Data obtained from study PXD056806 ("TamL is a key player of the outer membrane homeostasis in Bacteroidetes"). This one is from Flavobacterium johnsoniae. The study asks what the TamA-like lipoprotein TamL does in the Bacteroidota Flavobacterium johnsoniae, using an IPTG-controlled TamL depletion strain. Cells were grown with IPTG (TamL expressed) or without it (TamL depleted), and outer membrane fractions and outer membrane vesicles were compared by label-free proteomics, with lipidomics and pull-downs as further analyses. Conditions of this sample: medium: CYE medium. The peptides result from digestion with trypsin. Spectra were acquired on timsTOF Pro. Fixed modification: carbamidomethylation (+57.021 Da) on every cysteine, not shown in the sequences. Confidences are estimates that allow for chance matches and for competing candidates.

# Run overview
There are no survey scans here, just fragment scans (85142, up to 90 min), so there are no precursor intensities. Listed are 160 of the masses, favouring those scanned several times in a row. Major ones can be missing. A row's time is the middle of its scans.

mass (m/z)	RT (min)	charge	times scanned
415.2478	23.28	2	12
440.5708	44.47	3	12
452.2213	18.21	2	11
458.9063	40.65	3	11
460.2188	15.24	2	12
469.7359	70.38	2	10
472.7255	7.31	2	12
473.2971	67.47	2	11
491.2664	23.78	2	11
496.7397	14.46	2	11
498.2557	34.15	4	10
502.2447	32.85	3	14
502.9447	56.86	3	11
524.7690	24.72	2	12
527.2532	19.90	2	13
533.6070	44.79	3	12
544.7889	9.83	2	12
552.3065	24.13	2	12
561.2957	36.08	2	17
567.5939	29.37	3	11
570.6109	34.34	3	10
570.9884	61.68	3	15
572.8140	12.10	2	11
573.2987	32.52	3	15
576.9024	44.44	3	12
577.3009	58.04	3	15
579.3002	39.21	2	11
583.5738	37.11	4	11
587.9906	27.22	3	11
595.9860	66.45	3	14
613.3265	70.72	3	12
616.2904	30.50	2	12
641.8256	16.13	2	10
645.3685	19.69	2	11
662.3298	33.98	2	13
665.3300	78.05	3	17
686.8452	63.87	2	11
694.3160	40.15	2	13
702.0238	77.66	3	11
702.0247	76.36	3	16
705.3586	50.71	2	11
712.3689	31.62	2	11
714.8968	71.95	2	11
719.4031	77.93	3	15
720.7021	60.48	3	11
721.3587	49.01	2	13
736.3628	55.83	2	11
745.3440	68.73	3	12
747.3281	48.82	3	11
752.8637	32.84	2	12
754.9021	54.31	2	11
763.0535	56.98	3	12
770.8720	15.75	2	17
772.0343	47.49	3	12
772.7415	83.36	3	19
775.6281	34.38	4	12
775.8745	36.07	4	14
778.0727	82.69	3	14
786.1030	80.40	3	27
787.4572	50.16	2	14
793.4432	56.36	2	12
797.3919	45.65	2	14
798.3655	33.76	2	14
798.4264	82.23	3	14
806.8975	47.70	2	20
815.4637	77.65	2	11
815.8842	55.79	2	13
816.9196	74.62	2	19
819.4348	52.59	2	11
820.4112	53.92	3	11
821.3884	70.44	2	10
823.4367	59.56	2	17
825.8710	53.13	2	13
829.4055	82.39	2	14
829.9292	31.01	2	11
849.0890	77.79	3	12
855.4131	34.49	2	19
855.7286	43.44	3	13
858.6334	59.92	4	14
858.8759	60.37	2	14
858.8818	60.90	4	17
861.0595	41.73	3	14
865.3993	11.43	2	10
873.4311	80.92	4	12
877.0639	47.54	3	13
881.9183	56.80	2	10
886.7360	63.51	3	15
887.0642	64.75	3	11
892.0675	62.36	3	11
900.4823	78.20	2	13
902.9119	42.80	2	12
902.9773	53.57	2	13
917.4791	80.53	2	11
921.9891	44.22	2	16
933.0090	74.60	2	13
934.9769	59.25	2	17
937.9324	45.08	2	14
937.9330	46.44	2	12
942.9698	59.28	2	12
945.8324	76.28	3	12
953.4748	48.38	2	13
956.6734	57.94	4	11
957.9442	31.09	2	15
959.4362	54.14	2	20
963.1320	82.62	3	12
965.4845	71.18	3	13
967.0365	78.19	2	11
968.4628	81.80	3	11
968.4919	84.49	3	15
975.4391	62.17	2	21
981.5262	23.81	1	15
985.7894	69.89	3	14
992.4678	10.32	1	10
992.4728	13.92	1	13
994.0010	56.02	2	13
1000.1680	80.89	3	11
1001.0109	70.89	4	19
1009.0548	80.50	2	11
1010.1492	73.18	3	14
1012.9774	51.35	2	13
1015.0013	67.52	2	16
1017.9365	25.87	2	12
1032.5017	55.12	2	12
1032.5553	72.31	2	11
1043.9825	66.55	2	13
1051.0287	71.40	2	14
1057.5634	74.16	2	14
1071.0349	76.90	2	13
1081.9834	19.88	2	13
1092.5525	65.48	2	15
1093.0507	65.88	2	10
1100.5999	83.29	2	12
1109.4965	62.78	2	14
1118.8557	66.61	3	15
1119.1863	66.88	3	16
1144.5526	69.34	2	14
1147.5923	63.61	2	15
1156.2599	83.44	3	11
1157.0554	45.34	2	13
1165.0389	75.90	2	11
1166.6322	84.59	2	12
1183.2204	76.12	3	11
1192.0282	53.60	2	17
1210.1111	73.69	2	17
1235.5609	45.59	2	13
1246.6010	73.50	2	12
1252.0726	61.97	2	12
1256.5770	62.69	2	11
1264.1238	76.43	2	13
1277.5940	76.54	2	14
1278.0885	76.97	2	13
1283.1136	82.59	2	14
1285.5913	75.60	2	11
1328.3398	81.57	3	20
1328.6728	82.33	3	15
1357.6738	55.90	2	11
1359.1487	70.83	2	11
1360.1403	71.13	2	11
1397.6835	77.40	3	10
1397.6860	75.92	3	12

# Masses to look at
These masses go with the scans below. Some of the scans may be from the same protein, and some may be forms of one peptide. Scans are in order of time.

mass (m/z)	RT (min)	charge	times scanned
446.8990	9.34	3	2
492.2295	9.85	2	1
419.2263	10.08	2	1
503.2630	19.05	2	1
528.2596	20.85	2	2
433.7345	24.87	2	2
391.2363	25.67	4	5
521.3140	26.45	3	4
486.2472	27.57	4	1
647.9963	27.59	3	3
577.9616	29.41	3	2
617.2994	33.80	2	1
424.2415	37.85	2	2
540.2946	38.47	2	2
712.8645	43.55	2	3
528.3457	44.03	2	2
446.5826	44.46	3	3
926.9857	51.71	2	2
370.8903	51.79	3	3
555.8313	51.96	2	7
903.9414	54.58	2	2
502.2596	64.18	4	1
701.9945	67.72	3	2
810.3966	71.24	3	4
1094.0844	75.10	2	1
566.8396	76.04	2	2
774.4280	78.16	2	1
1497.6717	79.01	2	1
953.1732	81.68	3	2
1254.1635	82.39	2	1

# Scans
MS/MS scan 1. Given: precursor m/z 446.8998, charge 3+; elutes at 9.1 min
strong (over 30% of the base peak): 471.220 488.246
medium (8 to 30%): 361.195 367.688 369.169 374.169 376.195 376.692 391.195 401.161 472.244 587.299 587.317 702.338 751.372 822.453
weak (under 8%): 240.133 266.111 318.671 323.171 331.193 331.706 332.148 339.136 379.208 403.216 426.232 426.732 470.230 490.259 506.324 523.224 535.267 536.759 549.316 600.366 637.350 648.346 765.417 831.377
Identified fragments: 488.246 is y4, 471.220 is y4-NH3, 751.372 is b6, 391.195 is y3, 361.195 is b3-H2O, 702.338 is y6, 587.317 is y5, 376.692 is b6++ isotope, 376.195 is b6++, 374.169 is y3-NH3, 535.267 is y9-H2O++, 318.671 is b5++, 831.377 is y7, 379.208 is b3, 470.230 is y4-H2O
Matches: {"HIQKEDVPSER selected as M+1": "90%"}
Source protein: Alpha-S1-casein (CSN1S1, P02662, Bos taurus), a common contaminant

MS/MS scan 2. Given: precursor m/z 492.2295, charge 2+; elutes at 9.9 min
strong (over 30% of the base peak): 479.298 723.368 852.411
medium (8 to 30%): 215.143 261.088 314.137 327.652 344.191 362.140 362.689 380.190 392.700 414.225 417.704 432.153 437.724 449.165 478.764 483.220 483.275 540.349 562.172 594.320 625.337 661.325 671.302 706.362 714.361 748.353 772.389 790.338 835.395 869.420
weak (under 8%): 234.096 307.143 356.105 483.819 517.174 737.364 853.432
Identified fragments: 723.368 is y6, 852.411 is y7, 479.298 is y4, 594.320 is y5, 417.704 is y7-H2O++, 483.220 is p-H2O++, 261.088 is b2, 562.172 is b5, 362.140 is a3, 449.165 is int(EDGF), 835.395 is y7-NH3
Matches: {"MEEDGFKK": "99%"}
Source protein: Transcriptional regulator, XRE family (Fjoh_3034, A5FFG0)

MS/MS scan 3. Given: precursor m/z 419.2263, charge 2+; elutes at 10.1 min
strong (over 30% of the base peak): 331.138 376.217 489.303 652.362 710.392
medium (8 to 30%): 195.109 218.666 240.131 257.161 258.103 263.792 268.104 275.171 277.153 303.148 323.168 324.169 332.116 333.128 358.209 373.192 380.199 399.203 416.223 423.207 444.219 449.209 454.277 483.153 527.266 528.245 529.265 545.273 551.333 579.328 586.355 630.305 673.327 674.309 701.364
Identified fragments: 376.217 is y3, 489.303 is y4, 652.362 is y5, 331.138 is b3-H2O, 275.171 is y2, 545.273 is b5-H2O, 257.161 is y2-H2O, 673.327 is b6-H2O, 674.309 is b6-NH3, 444.219 is b4-H2O, 277.153 is int(YI), 358.209 is y3-H2O
Matches: {"QGYITQK": "99%"}
Source protein: TonB-dependent receptor (Fjoh_3901, A5FD15)

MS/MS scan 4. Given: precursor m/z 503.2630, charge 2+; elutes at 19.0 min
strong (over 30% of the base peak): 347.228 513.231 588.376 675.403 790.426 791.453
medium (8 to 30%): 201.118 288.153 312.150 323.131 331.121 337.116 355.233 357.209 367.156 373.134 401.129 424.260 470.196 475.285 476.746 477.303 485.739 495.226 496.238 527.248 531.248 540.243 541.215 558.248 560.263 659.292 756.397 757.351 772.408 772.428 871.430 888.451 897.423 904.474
Identified fragments: 790.426 is y7, 675.403 is y6, 347.228 is y3, 588.376 is y5, 513.231 is b5-H2O, 904.474 is y8, 475.285 is y4, 659.292 is b6, 331.121 is b3, 355.233 is int(LQI), 772.428 is y7-H2O, 401.129 is b4-NH3, 531.248 is b5
Matches: {"TNDSLQISK": "99%"}
Source protein: TonB-dependent receptor (Fjoh_3901, A5FD15)

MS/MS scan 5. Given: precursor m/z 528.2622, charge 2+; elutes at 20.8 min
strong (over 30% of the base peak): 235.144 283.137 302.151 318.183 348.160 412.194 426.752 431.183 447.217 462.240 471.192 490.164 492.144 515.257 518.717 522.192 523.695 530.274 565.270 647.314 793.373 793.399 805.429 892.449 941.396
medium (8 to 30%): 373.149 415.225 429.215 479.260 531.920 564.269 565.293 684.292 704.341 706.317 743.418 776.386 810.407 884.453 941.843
Identified fragments: 793.373 is y7, 235.144 is a2, 447.217 is y4, 892.449 is y8, 318.183 is y3, 462.240 is b4, 429.215 is y4-H2O, 704.341 is y6-H2O
Matches: {"YVAQFENGK": "99%"}
Source protein: Aspartate kinase (Fjoh_2575, A5FGQ9)

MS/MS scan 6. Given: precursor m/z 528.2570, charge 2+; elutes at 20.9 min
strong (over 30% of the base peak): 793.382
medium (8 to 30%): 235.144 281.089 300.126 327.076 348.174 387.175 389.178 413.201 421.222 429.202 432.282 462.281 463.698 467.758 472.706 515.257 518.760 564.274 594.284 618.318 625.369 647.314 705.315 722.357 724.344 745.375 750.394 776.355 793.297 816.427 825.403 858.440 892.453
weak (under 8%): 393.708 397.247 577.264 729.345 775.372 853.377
Identified fragments: 793.382 is y7, 776.355 is y7-NH3, 594.284 is y5, 705.315 is y6-NH3, 235.144 is a2, 892.453 is y8, 429.202 is y4-H2O, 722.357 is y6, 577.264 is y5-NH3, 775.372 is y7-H2O
Matches: {"YVAQFENGK": "90%"}
Source protein: Aspartate kinase (Fjoh_2575, A5FGQ9)

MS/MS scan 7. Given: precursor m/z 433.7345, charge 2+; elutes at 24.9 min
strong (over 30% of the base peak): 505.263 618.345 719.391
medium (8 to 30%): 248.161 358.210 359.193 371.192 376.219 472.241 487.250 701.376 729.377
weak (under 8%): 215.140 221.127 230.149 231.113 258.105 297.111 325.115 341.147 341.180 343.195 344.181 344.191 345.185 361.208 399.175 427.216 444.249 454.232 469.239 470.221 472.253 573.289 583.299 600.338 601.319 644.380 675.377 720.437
Identified fragments: 618.345 is y5, 719.391 is y6, 505.263 is y4, 487.250 is y4-H2O, 248.161 is y2, 359.193 is y3-NH3, 376.219 is y3, 472.241 is int(TLEQ), 701.376 is y6-H2O, 371.192 is int(LEQ), 358.210 is y3-H2O, 600.338 is y5-H2O, 221.127 is a2, 344.181 is int(TLE), 601.319 is y5-NH3, 230.149 is y2-H2O, 215.140 is int(TL), 231.113 is b2-H2O
Matches: {"FTLEQTK": "99%"}
Source protein: TonB-dependent receptor (Fjoh_3901, A5FD15)

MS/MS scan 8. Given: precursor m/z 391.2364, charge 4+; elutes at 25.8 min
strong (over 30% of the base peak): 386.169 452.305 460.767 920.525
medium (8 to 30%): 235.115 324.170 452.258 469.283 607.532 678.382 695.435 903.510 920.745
Identified fragments: 920.525 is y9, 460.767 is y9++, 903.510 is y9-NH3, 452.258 is y4
Matches: {"GMVIIKPGSVKPHAK": "60%", "something unlisted": "40%"}
Source protein: Elongation factor Tu (tuf, A5FIJ9), if the peptide is right

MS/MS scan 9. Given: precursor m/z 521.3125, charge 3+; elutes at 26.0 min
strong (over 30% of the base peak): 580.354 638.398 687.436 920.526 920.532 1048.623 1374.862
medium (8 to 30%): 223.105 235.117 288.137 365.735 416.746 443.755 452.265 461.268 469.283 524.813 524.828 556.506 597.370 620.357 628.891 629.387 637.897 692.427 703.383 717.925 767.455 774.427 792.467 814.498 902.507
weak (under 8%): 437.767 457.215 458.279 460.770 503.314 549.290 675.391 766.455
Identified fragments: 920.532 is y9, 580.354 is y5, 687.436 is y13++, 1048.623 is y10, 638.398 is y12++ isotope, 524.813 is y10++, 288.137 is b3, 637.897 is y12++, 452.265 is y4, 629.387 is y12-NH3++, 902.507 is y9-H2O, 628.891 is y12-H2O++, 235.117 is int(PH), 460.770 is y9++, 766.455 is y7
Matches: {"GMVIIKPGSVKPHAK": "99%"}
Source protein: Elongation factor Tu (tuf, A5FIJ9)

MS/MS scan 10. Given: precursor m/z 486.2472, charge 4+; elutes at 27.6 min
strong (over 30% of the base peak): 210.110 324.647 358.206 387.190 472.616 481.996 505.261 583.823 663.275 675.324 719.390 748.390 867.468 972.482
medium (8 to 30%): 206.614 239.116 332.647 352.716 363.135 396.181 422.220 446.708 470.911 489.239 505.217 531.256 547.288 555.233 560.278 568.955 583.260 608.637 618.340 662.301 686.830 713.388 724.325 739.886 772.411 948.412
Relative to scan 7, this peptide measures about 1075.51 Da heavier. Recurring here: scan 7's y4, y5 and y6.
Identified fragments: 719.390 is y6, 505.261 is y4, 663.275 is b6, 481.996 is p-NH3++++, 748.390 is y13++, 358.206 is y3-H2O, 239.116 is b2, 948.412 is b9, 618.340 is y5, 739.886 is y13-NH3++
Matches: {"THAHTDIN[+0.9840]GKFTLEQTK": "85%", "something unlisted": "15%"}
Source protein: TonB-dependent receptor (Fjoh_3901, A5FD15)

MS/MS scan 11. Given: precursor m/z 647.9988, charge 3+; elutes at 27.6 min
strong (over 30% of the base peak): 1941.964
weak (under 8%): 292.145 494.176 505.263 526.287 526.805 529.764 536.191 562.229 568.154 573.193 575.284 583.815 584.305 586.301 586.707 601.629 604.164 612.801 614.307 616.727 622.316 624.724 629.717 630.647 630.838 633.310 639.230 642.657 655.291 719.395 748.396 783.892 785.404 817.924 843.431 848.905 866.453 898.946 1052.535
The same neutral mass as scan 10, in a different charge state and at about the same time. Shared peaks include that scan's y4, y6 and y13++.
Identified fragments: 1941.964 is p, 866.453 is y7, 843.431 is y15-H2O++, 526.287 is y9++, 575.284 is y10-NH3++, 505.263 is y4, 719.395 is y6, 583.815 is y10++, 748.396 is y13++, 783.892 is b14++, 292.145 is b3-H2O, 529.764 is b10-H2O++
Matches: {"THAHTDIN[+0.9840]GKFTLEQTK": "75%", "THAHTDINGKFTLEQTK selected as M+1": "10%", "something unlisted": "15%"}
Either deamidation, or the instrument picked a heavier isotope.
Source protein: TonB-dependent receptor (Fjoh_3901, A5FD15)

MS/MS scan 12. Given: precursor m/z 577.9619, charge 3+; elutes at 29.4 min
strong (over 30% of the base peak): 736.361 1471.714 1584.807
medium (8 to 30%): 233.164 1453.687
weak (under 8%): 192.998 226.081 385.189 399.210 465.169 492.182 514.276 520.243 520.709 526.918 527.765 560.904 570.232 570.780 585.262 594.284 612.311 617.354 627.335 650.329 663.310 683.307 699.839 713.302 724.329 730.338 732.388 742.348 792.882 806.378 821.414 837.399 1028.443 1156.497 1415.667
Identified fragments: 1471.714 is y14, 736.361 is y14++, 1584.807 is y15, 233.164 is a2, 1453.687 is y14-H2O, 1415.667 is b13, 650.329 is y12++, 732.388 is y7, 617.354 is y6
Matches: {"FLGDRPANEDNSVVAK": "90%"}
Source protein: TonB-dependent receptor (Fjoh_3901, A5FD15)

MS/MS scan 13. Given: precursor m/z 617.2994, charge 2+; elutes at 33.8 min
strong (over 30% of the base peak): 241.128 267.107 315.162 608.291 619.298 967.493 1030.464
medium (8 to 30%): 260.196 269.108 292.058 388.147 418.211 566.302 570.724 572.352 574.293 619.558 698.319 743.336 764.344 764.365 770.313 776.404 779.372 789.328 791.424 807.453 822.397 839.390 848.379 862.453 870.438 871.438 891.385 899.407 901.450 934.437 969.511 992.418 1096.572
Identified fragments: 967.493 is y8, 608.291 is p-H2O++, 267.107 is b2, 1030.464 is b8, 315.162 is y3-H2O, 770.313 is b6-H2O, 870.438 is y7, 764.365 is int(PFYNLE)
Matches: {"EHPFYNLEGK": "90%"}
Source protein: Aspartate kinase (Fjoh_2575, A5FGQ9)

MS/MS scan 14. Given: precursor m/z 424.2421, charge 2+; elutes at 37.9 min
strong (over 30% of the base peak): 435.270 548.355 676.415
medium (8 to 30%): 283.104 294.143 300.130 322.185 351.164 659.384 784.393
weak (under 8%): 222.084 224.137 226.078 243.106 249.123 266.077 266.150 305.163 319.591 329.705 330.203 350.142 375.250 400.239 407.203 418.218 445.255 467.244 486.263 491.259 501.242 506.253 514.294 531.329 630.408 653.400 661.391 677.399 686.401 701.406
Identified fragments: 435.270 is y3, 548.355 is y4, 676.415 is y5, 322.185 is y2, 659.384 is y5-NH3, 283.104 is b3-NH3, 300.130 is b3, 305.163 is y2-NH3, 531.329 is y4-NH3, 243.106 is int(NQ)
Matches: {"GNQILFR": "98%"}
Source protein: Hypothetical lipoprotein (Fjoh_1407, A5FK33)

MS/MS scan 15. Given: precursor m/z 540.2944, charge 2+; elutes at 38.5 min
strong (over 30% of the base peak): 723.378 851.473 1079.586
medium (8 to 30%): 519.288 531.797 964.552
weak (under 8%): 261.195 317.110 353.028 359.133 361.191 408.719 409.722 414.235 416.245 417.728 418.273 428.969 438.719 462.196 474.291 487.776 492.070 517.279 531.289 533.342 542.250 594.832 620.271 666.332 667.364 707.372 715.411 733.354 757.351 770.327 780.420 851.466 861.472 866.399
Identified fragments: 723.378 is y7, 1079.586 is p, 851.473 is y8, 519.288 is y5, 964.552 is y9, 414.235 is b4, 417.728 is y8-NH3++, 531.289 is p-H2O++
Matches: {"DLKGFSGSLR": "99%"}
Source protein: TonB-dependent receptor (Fjoh_3901, A5FD15)

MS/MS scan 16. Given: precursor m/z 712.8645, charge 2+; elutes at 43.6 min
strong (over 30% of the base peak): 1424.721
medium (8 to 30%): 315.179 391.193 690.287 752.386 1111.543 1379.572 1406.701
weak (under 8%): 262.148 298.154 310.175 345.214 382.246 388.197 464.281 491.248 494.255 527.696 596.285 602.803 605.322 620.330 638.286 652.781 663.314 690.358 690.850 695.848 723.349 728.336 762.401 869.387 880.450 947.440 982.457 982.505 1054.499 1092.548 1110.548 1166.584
Identified fragments: 752.386 is y6, 391.193 is y3, 315.179 is b2, 298.154 is b2-NH3, 262.148 is y2, 1110.548 is y9, 880.450 is y7, 605.322 is y5, 1092.548 is y9-H2O, 491.248 is y8++
Matches: {"WKETQFLTESR": "99%"}
Source protein: TonB-dependent receptor (Fjoh_3901, A5FD15)

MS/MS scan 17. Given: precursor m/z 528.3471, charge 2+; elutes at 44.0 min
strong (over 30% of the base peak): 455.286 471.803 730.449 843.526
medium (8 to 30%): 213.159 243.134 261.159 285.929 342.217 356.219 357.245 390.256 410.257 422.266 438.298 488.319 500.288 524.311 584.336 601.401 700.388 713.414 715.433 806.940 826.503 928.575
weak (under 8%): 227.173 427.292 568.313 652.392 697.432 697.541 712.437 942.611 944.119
Identified fragments: 843.526 is y7, 730.449 is y6, 455.286 is b4, 471.803 is y8++, 243.134 is int(LE), 488.319 is y4, 601.401 is y5, 213.159 is b2, 826.503 is y7-NH3, 713.414 is y6-NH3, 356.219 is int(LEI), 422.266 is y7++, 427.292 is a4, 712.437 is y6-H2O, 942.611 is y8
Matches: {"LVLEIVNKK": "99%"}
Source protein: Aspartate kinase (Fjoh_2575, A5FGQ9)

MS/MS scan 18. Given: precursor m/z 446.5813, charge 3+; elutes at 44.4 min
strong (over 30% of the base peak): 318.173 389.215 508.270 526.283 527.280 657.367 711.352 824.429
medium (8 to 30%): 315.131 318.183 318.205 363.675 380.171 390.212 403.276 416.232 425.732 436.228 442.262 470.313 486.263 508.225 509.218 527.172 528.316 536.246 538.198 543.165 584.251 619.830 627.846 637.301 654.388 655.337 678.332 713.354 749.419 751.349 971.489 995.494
Identified fragments: 711.352 is y8, 318.173 is y4, 389.215 is y5, 824.429 is y9, 526.283 is y6, 528.316 is int(PGLFI), 971.489 is y10, 436.228 is int(IGQH), 486.263 is y10++, 619.830 is y13++, 637.301 is y7-NH3
Matches: {"VPGLFIGQHAGGGK": "99%"}
Source protein: TonB-dependent receptor (Fjoh_3901, A5FD15)

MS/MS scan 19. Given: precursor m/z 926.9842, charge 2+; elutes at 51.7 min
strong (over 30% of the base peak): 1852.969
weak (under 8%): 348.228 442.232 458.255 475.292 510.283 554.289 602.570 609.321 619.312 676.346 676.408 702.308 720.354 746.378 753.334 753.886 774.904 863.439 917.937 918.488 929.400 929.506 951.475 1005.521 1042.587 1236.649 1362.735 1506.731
Identified fragments: 1852.969 is p, 619.312 is b5, 609.321 is y11-NH3++, 753.886 is b13++, 746.378 is y13++, 918.488 is p-NH3++, 475.292 is y4, 458.255 is y4-NH3, 1506.731 is b13, 1362.735 is y12, 1005.521 is y9, 720.354 is b6
Matches: {"FTLEQTKTNDSLQISK": "90%"}
Source protein: TonB-dependent receptor (Fjoh_3901, A5FD15)

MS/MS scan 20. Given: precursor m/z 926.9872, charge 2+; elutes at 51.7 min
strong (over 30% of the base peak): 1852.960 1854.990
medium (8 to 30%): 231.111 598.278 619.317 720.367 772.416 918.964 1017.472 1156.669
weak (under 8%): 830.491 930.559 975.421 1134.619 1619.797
Identified fragments: 1852.960 is p, 720.367 is b6, 231.111 is b2-H2O, 772.416 is y7-H2O, 619.317 is b5, 1619.797 is b14
Matches: {"FTLEQTKTNDSLQISK": "60%", "something unlisted": "40%"}
Source protein: TonB-dependent receptor (Fjoh_3901, A5FD15), if the peptide is right

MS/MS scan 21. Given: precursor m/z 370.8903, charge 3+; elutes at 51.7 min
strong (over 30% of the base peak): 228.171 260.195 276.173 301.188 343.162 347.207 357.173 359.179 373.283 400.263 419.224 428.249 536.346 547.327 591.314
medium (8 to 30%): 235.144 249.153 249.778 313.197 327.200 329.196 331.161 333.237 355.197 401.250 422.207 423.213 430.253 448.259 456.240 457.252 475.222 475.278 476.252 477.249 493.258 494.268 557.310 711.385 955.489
Identified fragments: 536.346 is y4, 260.195 is y2, 428.249 is int(KAEV), 373.283 is y3, 347.207 is b3, 276.173 is b2, 329.196 is b3-H2O, 448.259 is a4, 476.252 is b4, 557.310 is b5-H2O
Matches: {"FKAEVYILK": "99%"}
Source protein: Elongation factor Tu (tuf, A5FIJ9)

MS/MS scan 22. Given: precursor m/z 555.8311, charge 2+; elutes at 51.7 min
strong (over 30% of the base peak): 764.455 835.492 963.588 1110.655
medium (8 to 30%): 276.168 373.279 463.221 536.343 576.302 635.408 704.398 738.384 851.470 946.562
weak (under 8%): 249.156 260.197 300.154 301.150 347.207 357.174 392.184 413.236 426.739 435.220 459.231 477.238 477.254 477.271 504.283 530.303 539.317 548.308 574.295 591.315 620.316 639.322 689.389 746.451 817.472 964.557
The same neutral mass as scan 21, at another charge and at about the same time. Recurring here: that scan's b2, b3, y2, y3 and y4.
Identified fragments: 835.492 is y7, 1110.655 is p, 963.588 is y8, 764.455 is y6, 536.343 is y4, 635.408 is y5, 738.384 is b6, 463.221 is int(AEVY), 946.562 is y8-NH3, 851.470 is b7, 276.168 is b2, 373.279 is y3, 300.154 is int(AEV), 964.557 is b8, 347.207 is b3, 260.197 is y2, 817.472 is y7-H2O, 746.451 is y6-H2O, 392.184 is int(EVY), 459.231 is b4-NH3
Matches: {"FKAEVYILK": "99%"}
Source protein: Elongation factor Tu (tuf, A5FIJ9)

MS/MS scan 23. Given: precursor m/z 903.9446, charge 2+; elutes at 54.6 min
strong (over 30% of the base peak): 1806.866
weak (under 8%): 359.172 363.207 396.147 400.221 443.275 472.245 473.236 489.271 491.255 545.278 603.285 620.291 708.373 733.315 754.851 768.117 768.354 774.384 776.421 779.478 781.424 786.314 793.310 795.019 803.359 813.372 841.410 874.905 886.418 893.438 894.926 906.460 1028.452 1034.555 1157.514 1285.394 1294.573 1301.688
Identified fragments: 1806.866 is p, 894.926 is p-H2O++, 400.221 is b4, 620.291 is y5, 803.359 is y13-NH3++, 754.851 is y12++, 1028.452 is y8, 1157.514 is y9, 1294.573 is y10, 491.255 is y4, 473.236 is y4-H2O, 893.438 is b8
Matches: {"ALNTLHENFFEENTK": "90%"}
Source protein: Aspartate kinase (Fjoh_2575, A5FGQ9)

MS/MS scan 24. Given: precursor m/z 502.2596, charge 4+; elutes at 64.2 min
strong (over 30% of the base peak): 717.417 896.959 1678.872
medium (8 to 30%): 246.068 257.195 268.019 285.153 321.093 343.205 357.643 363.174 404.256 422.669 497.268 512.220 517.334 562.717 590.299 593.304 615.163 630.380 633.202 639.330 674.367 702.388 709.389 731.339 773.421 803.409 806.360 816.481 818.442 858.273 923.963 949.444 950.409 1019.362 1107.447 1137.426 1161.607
Identified fragments: 1678.872 is y14, 717.417 is y6, 896.959 is y15++, 517.334 is y4, 773.421 is y13-H2O++, 709.389 is y12-NH3++, 404.256 is y3, 816.481 is y7, 923.963 is y16-NH3++
Matches: {"AAANDESFREVVAEIEKK": "90%"}
Source protein: Aspartate kinase (Fjoh_2575, A5FGQ9)

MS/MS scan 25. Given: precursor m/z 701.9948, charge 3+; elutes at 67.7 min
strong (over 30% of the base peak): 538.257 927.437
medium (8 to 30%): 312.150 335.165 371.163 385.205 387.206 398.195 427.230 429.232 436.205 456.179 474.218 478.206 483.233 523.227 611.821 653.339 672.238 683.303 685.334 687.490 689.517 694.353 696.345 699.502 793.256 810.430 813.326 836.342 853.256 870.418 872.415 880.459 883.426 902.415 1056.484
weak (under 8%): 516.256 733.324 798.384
Identified fragments: 927.437 is y8, 538.257 is y4, 1056.484 is y9, 427.230 is b4, 685.334 is y5, 883.426 is b9-H2O, 398.195 is y6-H2O++, 870.418 is y7
Matches: {"NALQNSSVSFEGGQFDTFR": "90%"}
Source protein: TonB-dependent receptor (Fjoh_3901, A5FD15)

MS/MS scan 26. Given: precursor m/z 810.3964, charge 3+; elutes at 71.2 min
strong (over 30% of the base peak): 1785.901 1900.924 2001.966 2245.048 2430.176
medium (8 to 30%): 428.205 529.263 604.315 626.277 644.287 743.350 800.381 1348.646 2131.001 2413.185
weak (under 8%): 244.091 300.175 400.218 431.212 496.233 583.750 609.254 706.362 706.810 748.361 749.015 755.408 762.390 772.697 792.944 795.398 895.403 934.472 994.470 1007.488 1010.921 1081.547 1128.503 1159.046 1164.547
Identified fragments: 2001.966 is y18, 1785.901 is y16, 1900.924 is y17, 2245.048 is y20, 2131.001 is y19, 644.287 is b6, 529.263 is b5, 604.315 is y5, 1348.646 is b12, 626.277 is b6-H2O, 762.390 is y7, 934.472 is y9, 244.091 is int(NE), 1081.547 is y10, 772.697 is y21+++, 795.398 is y14++, 748.361 is b13++
Matches: {"LANETDPVEEIHFTAGTPFNAR": "90%"}
Source protein: TonB-dependent receptor (Fjoh_3901, A5FD15)

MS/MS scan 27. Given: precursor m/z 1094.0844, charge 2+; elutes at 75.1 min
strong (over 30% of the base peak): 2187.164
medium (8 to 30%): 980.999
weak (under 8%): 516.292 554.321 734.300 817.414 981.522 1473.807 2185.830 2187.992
Identified fragments: 2187.164 is p, 980.999 is y17++, 516.292 is y4, 554.321 is b5, 817.414 is y14++
Matches: {"ILPETYGADLGINWKPFPR": "60%", "something unlisted": "40%"}
Source protein: TonB-dependent receptor (Fjoh_3901, A5FD15), if the peptide is right

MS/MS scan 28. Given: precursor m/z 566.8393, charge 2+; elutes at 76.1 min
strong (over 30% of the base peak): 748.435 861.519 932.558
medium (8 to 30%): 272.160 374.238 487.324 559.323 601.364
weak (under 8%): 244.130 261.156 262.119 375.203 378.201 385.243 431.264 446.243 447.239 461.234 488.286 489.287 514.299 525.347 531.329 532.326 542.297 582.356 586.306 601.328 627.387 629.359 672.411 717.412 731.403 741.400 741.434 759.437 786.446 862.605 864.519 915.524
Identified fragments: 932.558 is y8, 748.435 is y6, 861.519 is y7, 601.364 is y5, 272.160 is b3, 487.324 is y4, 374.238 is y3, 261.156 is y2, 431.264 is y7++, 488.286 is int(LFNL), 375.203 is int(LFN), 446.243 is int(ALFN), 731.403 is y6-NH3, 262.119 is int(FN), 915.524 is y8-NH3, 514.299 is b5-H2O, 741.434 is b7-H2O, 759.437 is b7, 244.130 is y2-NH3, 385.243 is b4
Matches: {"TVALFNLLNK": "99%"}
Source protein: TonB-dependent receptor (Fjoh_3901, A5FD15)

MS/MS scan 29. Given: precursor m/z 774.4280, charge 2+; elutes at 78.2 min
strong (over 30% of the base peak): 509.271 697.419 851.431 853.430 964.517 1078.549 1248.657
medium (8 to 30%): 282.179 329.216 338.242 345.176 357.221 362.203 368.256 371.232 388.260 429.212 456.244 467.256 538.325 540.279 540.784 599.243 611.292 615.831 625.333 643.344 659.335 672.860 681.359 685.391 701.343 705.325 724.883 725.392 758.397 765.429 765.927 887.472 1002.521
Identified fragments: 851.431 is y7, 964.517 is y8, 1078.549 is y9, 1248.657 is y11, 509.271 is y4, 697.419 is b7, 672.860 is y12-NH3++, 765.927 is p-H2O++ isotope, 362.203 is y3, 724.883 is y13++, 765.429 is p-H2O++, 615.831 is y11-H2O++, 456.244 is int(INID), 282.179 is b3-H2O, 345.176 is y3-NH3
Matches: {"VSIGINIDNIFNTK": "50%", "VSIGLNIDNIFNTK": "50%"}
I/L variants: identical fragment masses.
Source protein: TonB-dependent receptor (Fjoh_3901, A5FD15)

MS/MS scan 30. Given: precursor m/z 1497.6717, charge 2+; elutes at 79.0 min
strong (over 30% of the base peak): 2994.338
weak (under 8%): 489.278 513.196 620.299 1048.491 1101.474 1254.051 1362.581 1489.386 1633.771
Identified fragments: 2994.338 is p, 620.299 is y5, 1633.771 is y14
Matches: {"ATEGDQDPASFEIPADGYYTFVMDVQK": "60%", "something unlisted": "40%"}
Source protein: Hypothetical lipoprotein (Fjoh_1407, A5FK33), if the peptide is right

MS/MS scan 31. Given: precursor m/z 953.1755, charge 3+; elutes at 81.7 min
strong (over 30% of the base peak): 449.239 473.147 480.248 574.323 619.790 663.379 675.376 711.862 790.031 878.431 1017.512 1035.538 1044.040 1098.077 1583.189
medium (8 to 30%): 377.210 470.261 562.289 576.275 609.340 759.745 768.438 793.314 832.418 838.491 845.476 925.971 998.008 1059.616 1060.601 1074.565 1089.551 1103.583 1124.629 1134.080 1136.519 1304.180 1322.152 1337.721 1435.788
Identified fragments: 675.376 is y7, 663.379 is b6, 574.323 is b5-H2O, 1098.077 is y23++, 562.289 is y6, 1059.616 is y11, 1089.551 is y23-NH3++, 1435.788 is y14, 845.476 is y9
Matches: {"LTYTLAPYAAGAGATVYNTIGIIGDATAK": "60%", "something unlisted": "40%"}
Source protein: Hypothetical lipoprotein (Fjoh_1407, A5FK33), if the peptide is right

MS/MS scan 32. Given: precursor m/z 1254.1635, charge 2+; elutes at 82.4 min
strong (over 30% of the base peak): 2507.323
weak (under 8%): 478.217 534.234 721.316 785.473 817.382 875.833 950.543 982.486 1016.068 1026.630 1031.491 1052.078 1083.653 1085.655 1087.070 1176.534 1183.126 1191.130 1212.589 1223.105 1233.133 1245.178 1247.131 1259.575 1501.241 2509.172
Identified fragments: 2507.323 is p, 785.473 is y7, 1083.653 is y11, 1245.178 is p-H2O++, 817.382 is b7-NH3, 1026.630 is y10, 1016.068 is y19++
Matches: {"QYNAPFLFETNVGAGLPIIDTVK": "60%", "something unlisted": "40%"}
Source protein: Aspartate kinase (Fjoh_2575, A5FGQ9), if the peptide is right

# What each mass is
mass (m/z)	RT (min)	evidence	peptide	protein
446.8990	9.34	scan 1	HIQKEDVPSER selected as M+1	CSN1S1 of Bos taurus, a contaminant
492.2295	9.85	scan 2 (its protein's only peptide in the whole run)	MEEDGFKK	Transcriptional regulator, XRE family (A5FFG0) (rests on one peptide)
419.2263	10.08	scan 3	QGYITQK	TonB-dependent receptor (A5FD15)
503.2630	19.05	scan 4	TNDSLQISK	TonB-dependent receptor (A5FD15)
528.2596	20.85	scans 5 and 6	YVAQFENGK	Aspartate kinase (A5FGQ9)
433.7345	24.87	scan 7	FTLEQTK	TonB-dependent receptor (A5FD15)
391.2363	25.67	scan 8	GMVIIKPGSVKPHAK (uncertain)	tuf, if the peptide is right
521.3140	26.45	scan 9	GMVIIKPGSVKPHAK	tuf
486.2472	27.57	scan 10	THAHTDIN[+0.9840]GKFTLEQTK	TonB-dependent receptor (A5FD15)
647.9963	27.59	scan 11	THAHTDIN[+0.9840]GKFTLEQTK (uncertain)	TonB-dependent receptor (A5FD15)
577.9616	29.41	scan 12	FLGDRPANEDNSVVAK	TonB-dependent receptor (A5FD15)
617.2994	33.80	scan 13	EHPFYNLEGK	Aspartate kinase (A5FGQ9)
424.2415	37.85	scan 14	GNQILFR	Hypothetical lipoprotein (A5FK33)
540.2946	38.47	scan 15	DLKGFSGSLR	TonB-dependent receptor (A5FD15)
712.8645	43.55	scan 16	WKETQFLTESR	TonB-dependent receptor (A5FD15)
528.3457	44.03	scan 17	LVLEIVNKK	Aspartate kinase (A5FGQ9)
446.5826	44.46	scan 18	VPGLFIGQHAGGGK	TonB-dependent receptor (A5FD15)
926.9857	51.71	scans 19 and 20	FTLEQTKTNDSLQISK	TonB-dependent receptor (A5FD15)
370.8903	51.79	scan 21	FKAEVYILK	tuf
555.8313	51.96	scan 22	FKAEVYILK	tuf
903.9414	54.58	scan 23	ALNTLHENFFEENTK	Aspartate kinase (A5FGQ9)
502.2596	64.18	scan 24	AAANDESFREVVAEIEKK	Aspartate kinase (A5FGQ9)
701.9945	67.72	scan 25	NALQNSSVSFEGGQFDTFR	TonB-dependent receptor (A5FD15)
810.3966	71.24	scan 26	LANETDPVEEIHFTAGTPFNAR	TonB-dependent receptor (A5FD15)
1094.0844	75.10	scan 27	ILPETYGADLGINWKPFPR (uncertain)	TonB-dependent receptor (A5FD15), if the peptide is right
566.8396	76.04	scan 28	TVALFNLLNK	TonB-dependent receptor (A5FD15)
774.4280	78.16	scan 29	VSIGINIDNIFNTK (I or L uncertain)	TonB-dependent receptor (A5FD15)
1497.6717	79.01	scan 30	ATEGDQDPASFEIPADGYYTFVMDVQK (uncertain)	Hypothetical lipoprotein (A5FK33), if the peptide is right
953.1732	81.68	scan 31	LTYTLAPYAAGAGATVYNTIGIIGDATAK (uncertain)	Hypothetical lipoprotein (A5FK33), if the peptide is right
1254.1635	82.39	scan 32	QYNAPFLFETNVGAGLPIIDTVK (uncertain)	Aspartate kinase (A5FGQ9), if the peptide is right

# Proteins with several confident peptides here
- Scans 3, 4, 7, 10, 11, 12, 15, 16, 18, 19, 25, 26, 28 and 29: 13 peptides of TonB-dependent receptor (Fjoh_3901, A5FD15). These scans cover residues 45-77, 132-145, 222-250, 638-647, 650-665 and 681-727 of its 734 residues. Scans 20 and 27 may belong here too.
- Scans 5, 6, 13, 17, 23 and 24: 5 peptides of Aspartate kinase (Fjoh_2575, A5FGQ9). These scans cover residues 19-27, 54-71, 450-464, 745-753 and 764-773 of its 815 residues. Scan 32 may belong here too.
- Scans 9, 21 and 22: 2 peptides of Elongation factor Tu (tuf, A5FIJ9). These scans cover residues 291-314 of its 395 residues. Scan 8 may belong here too.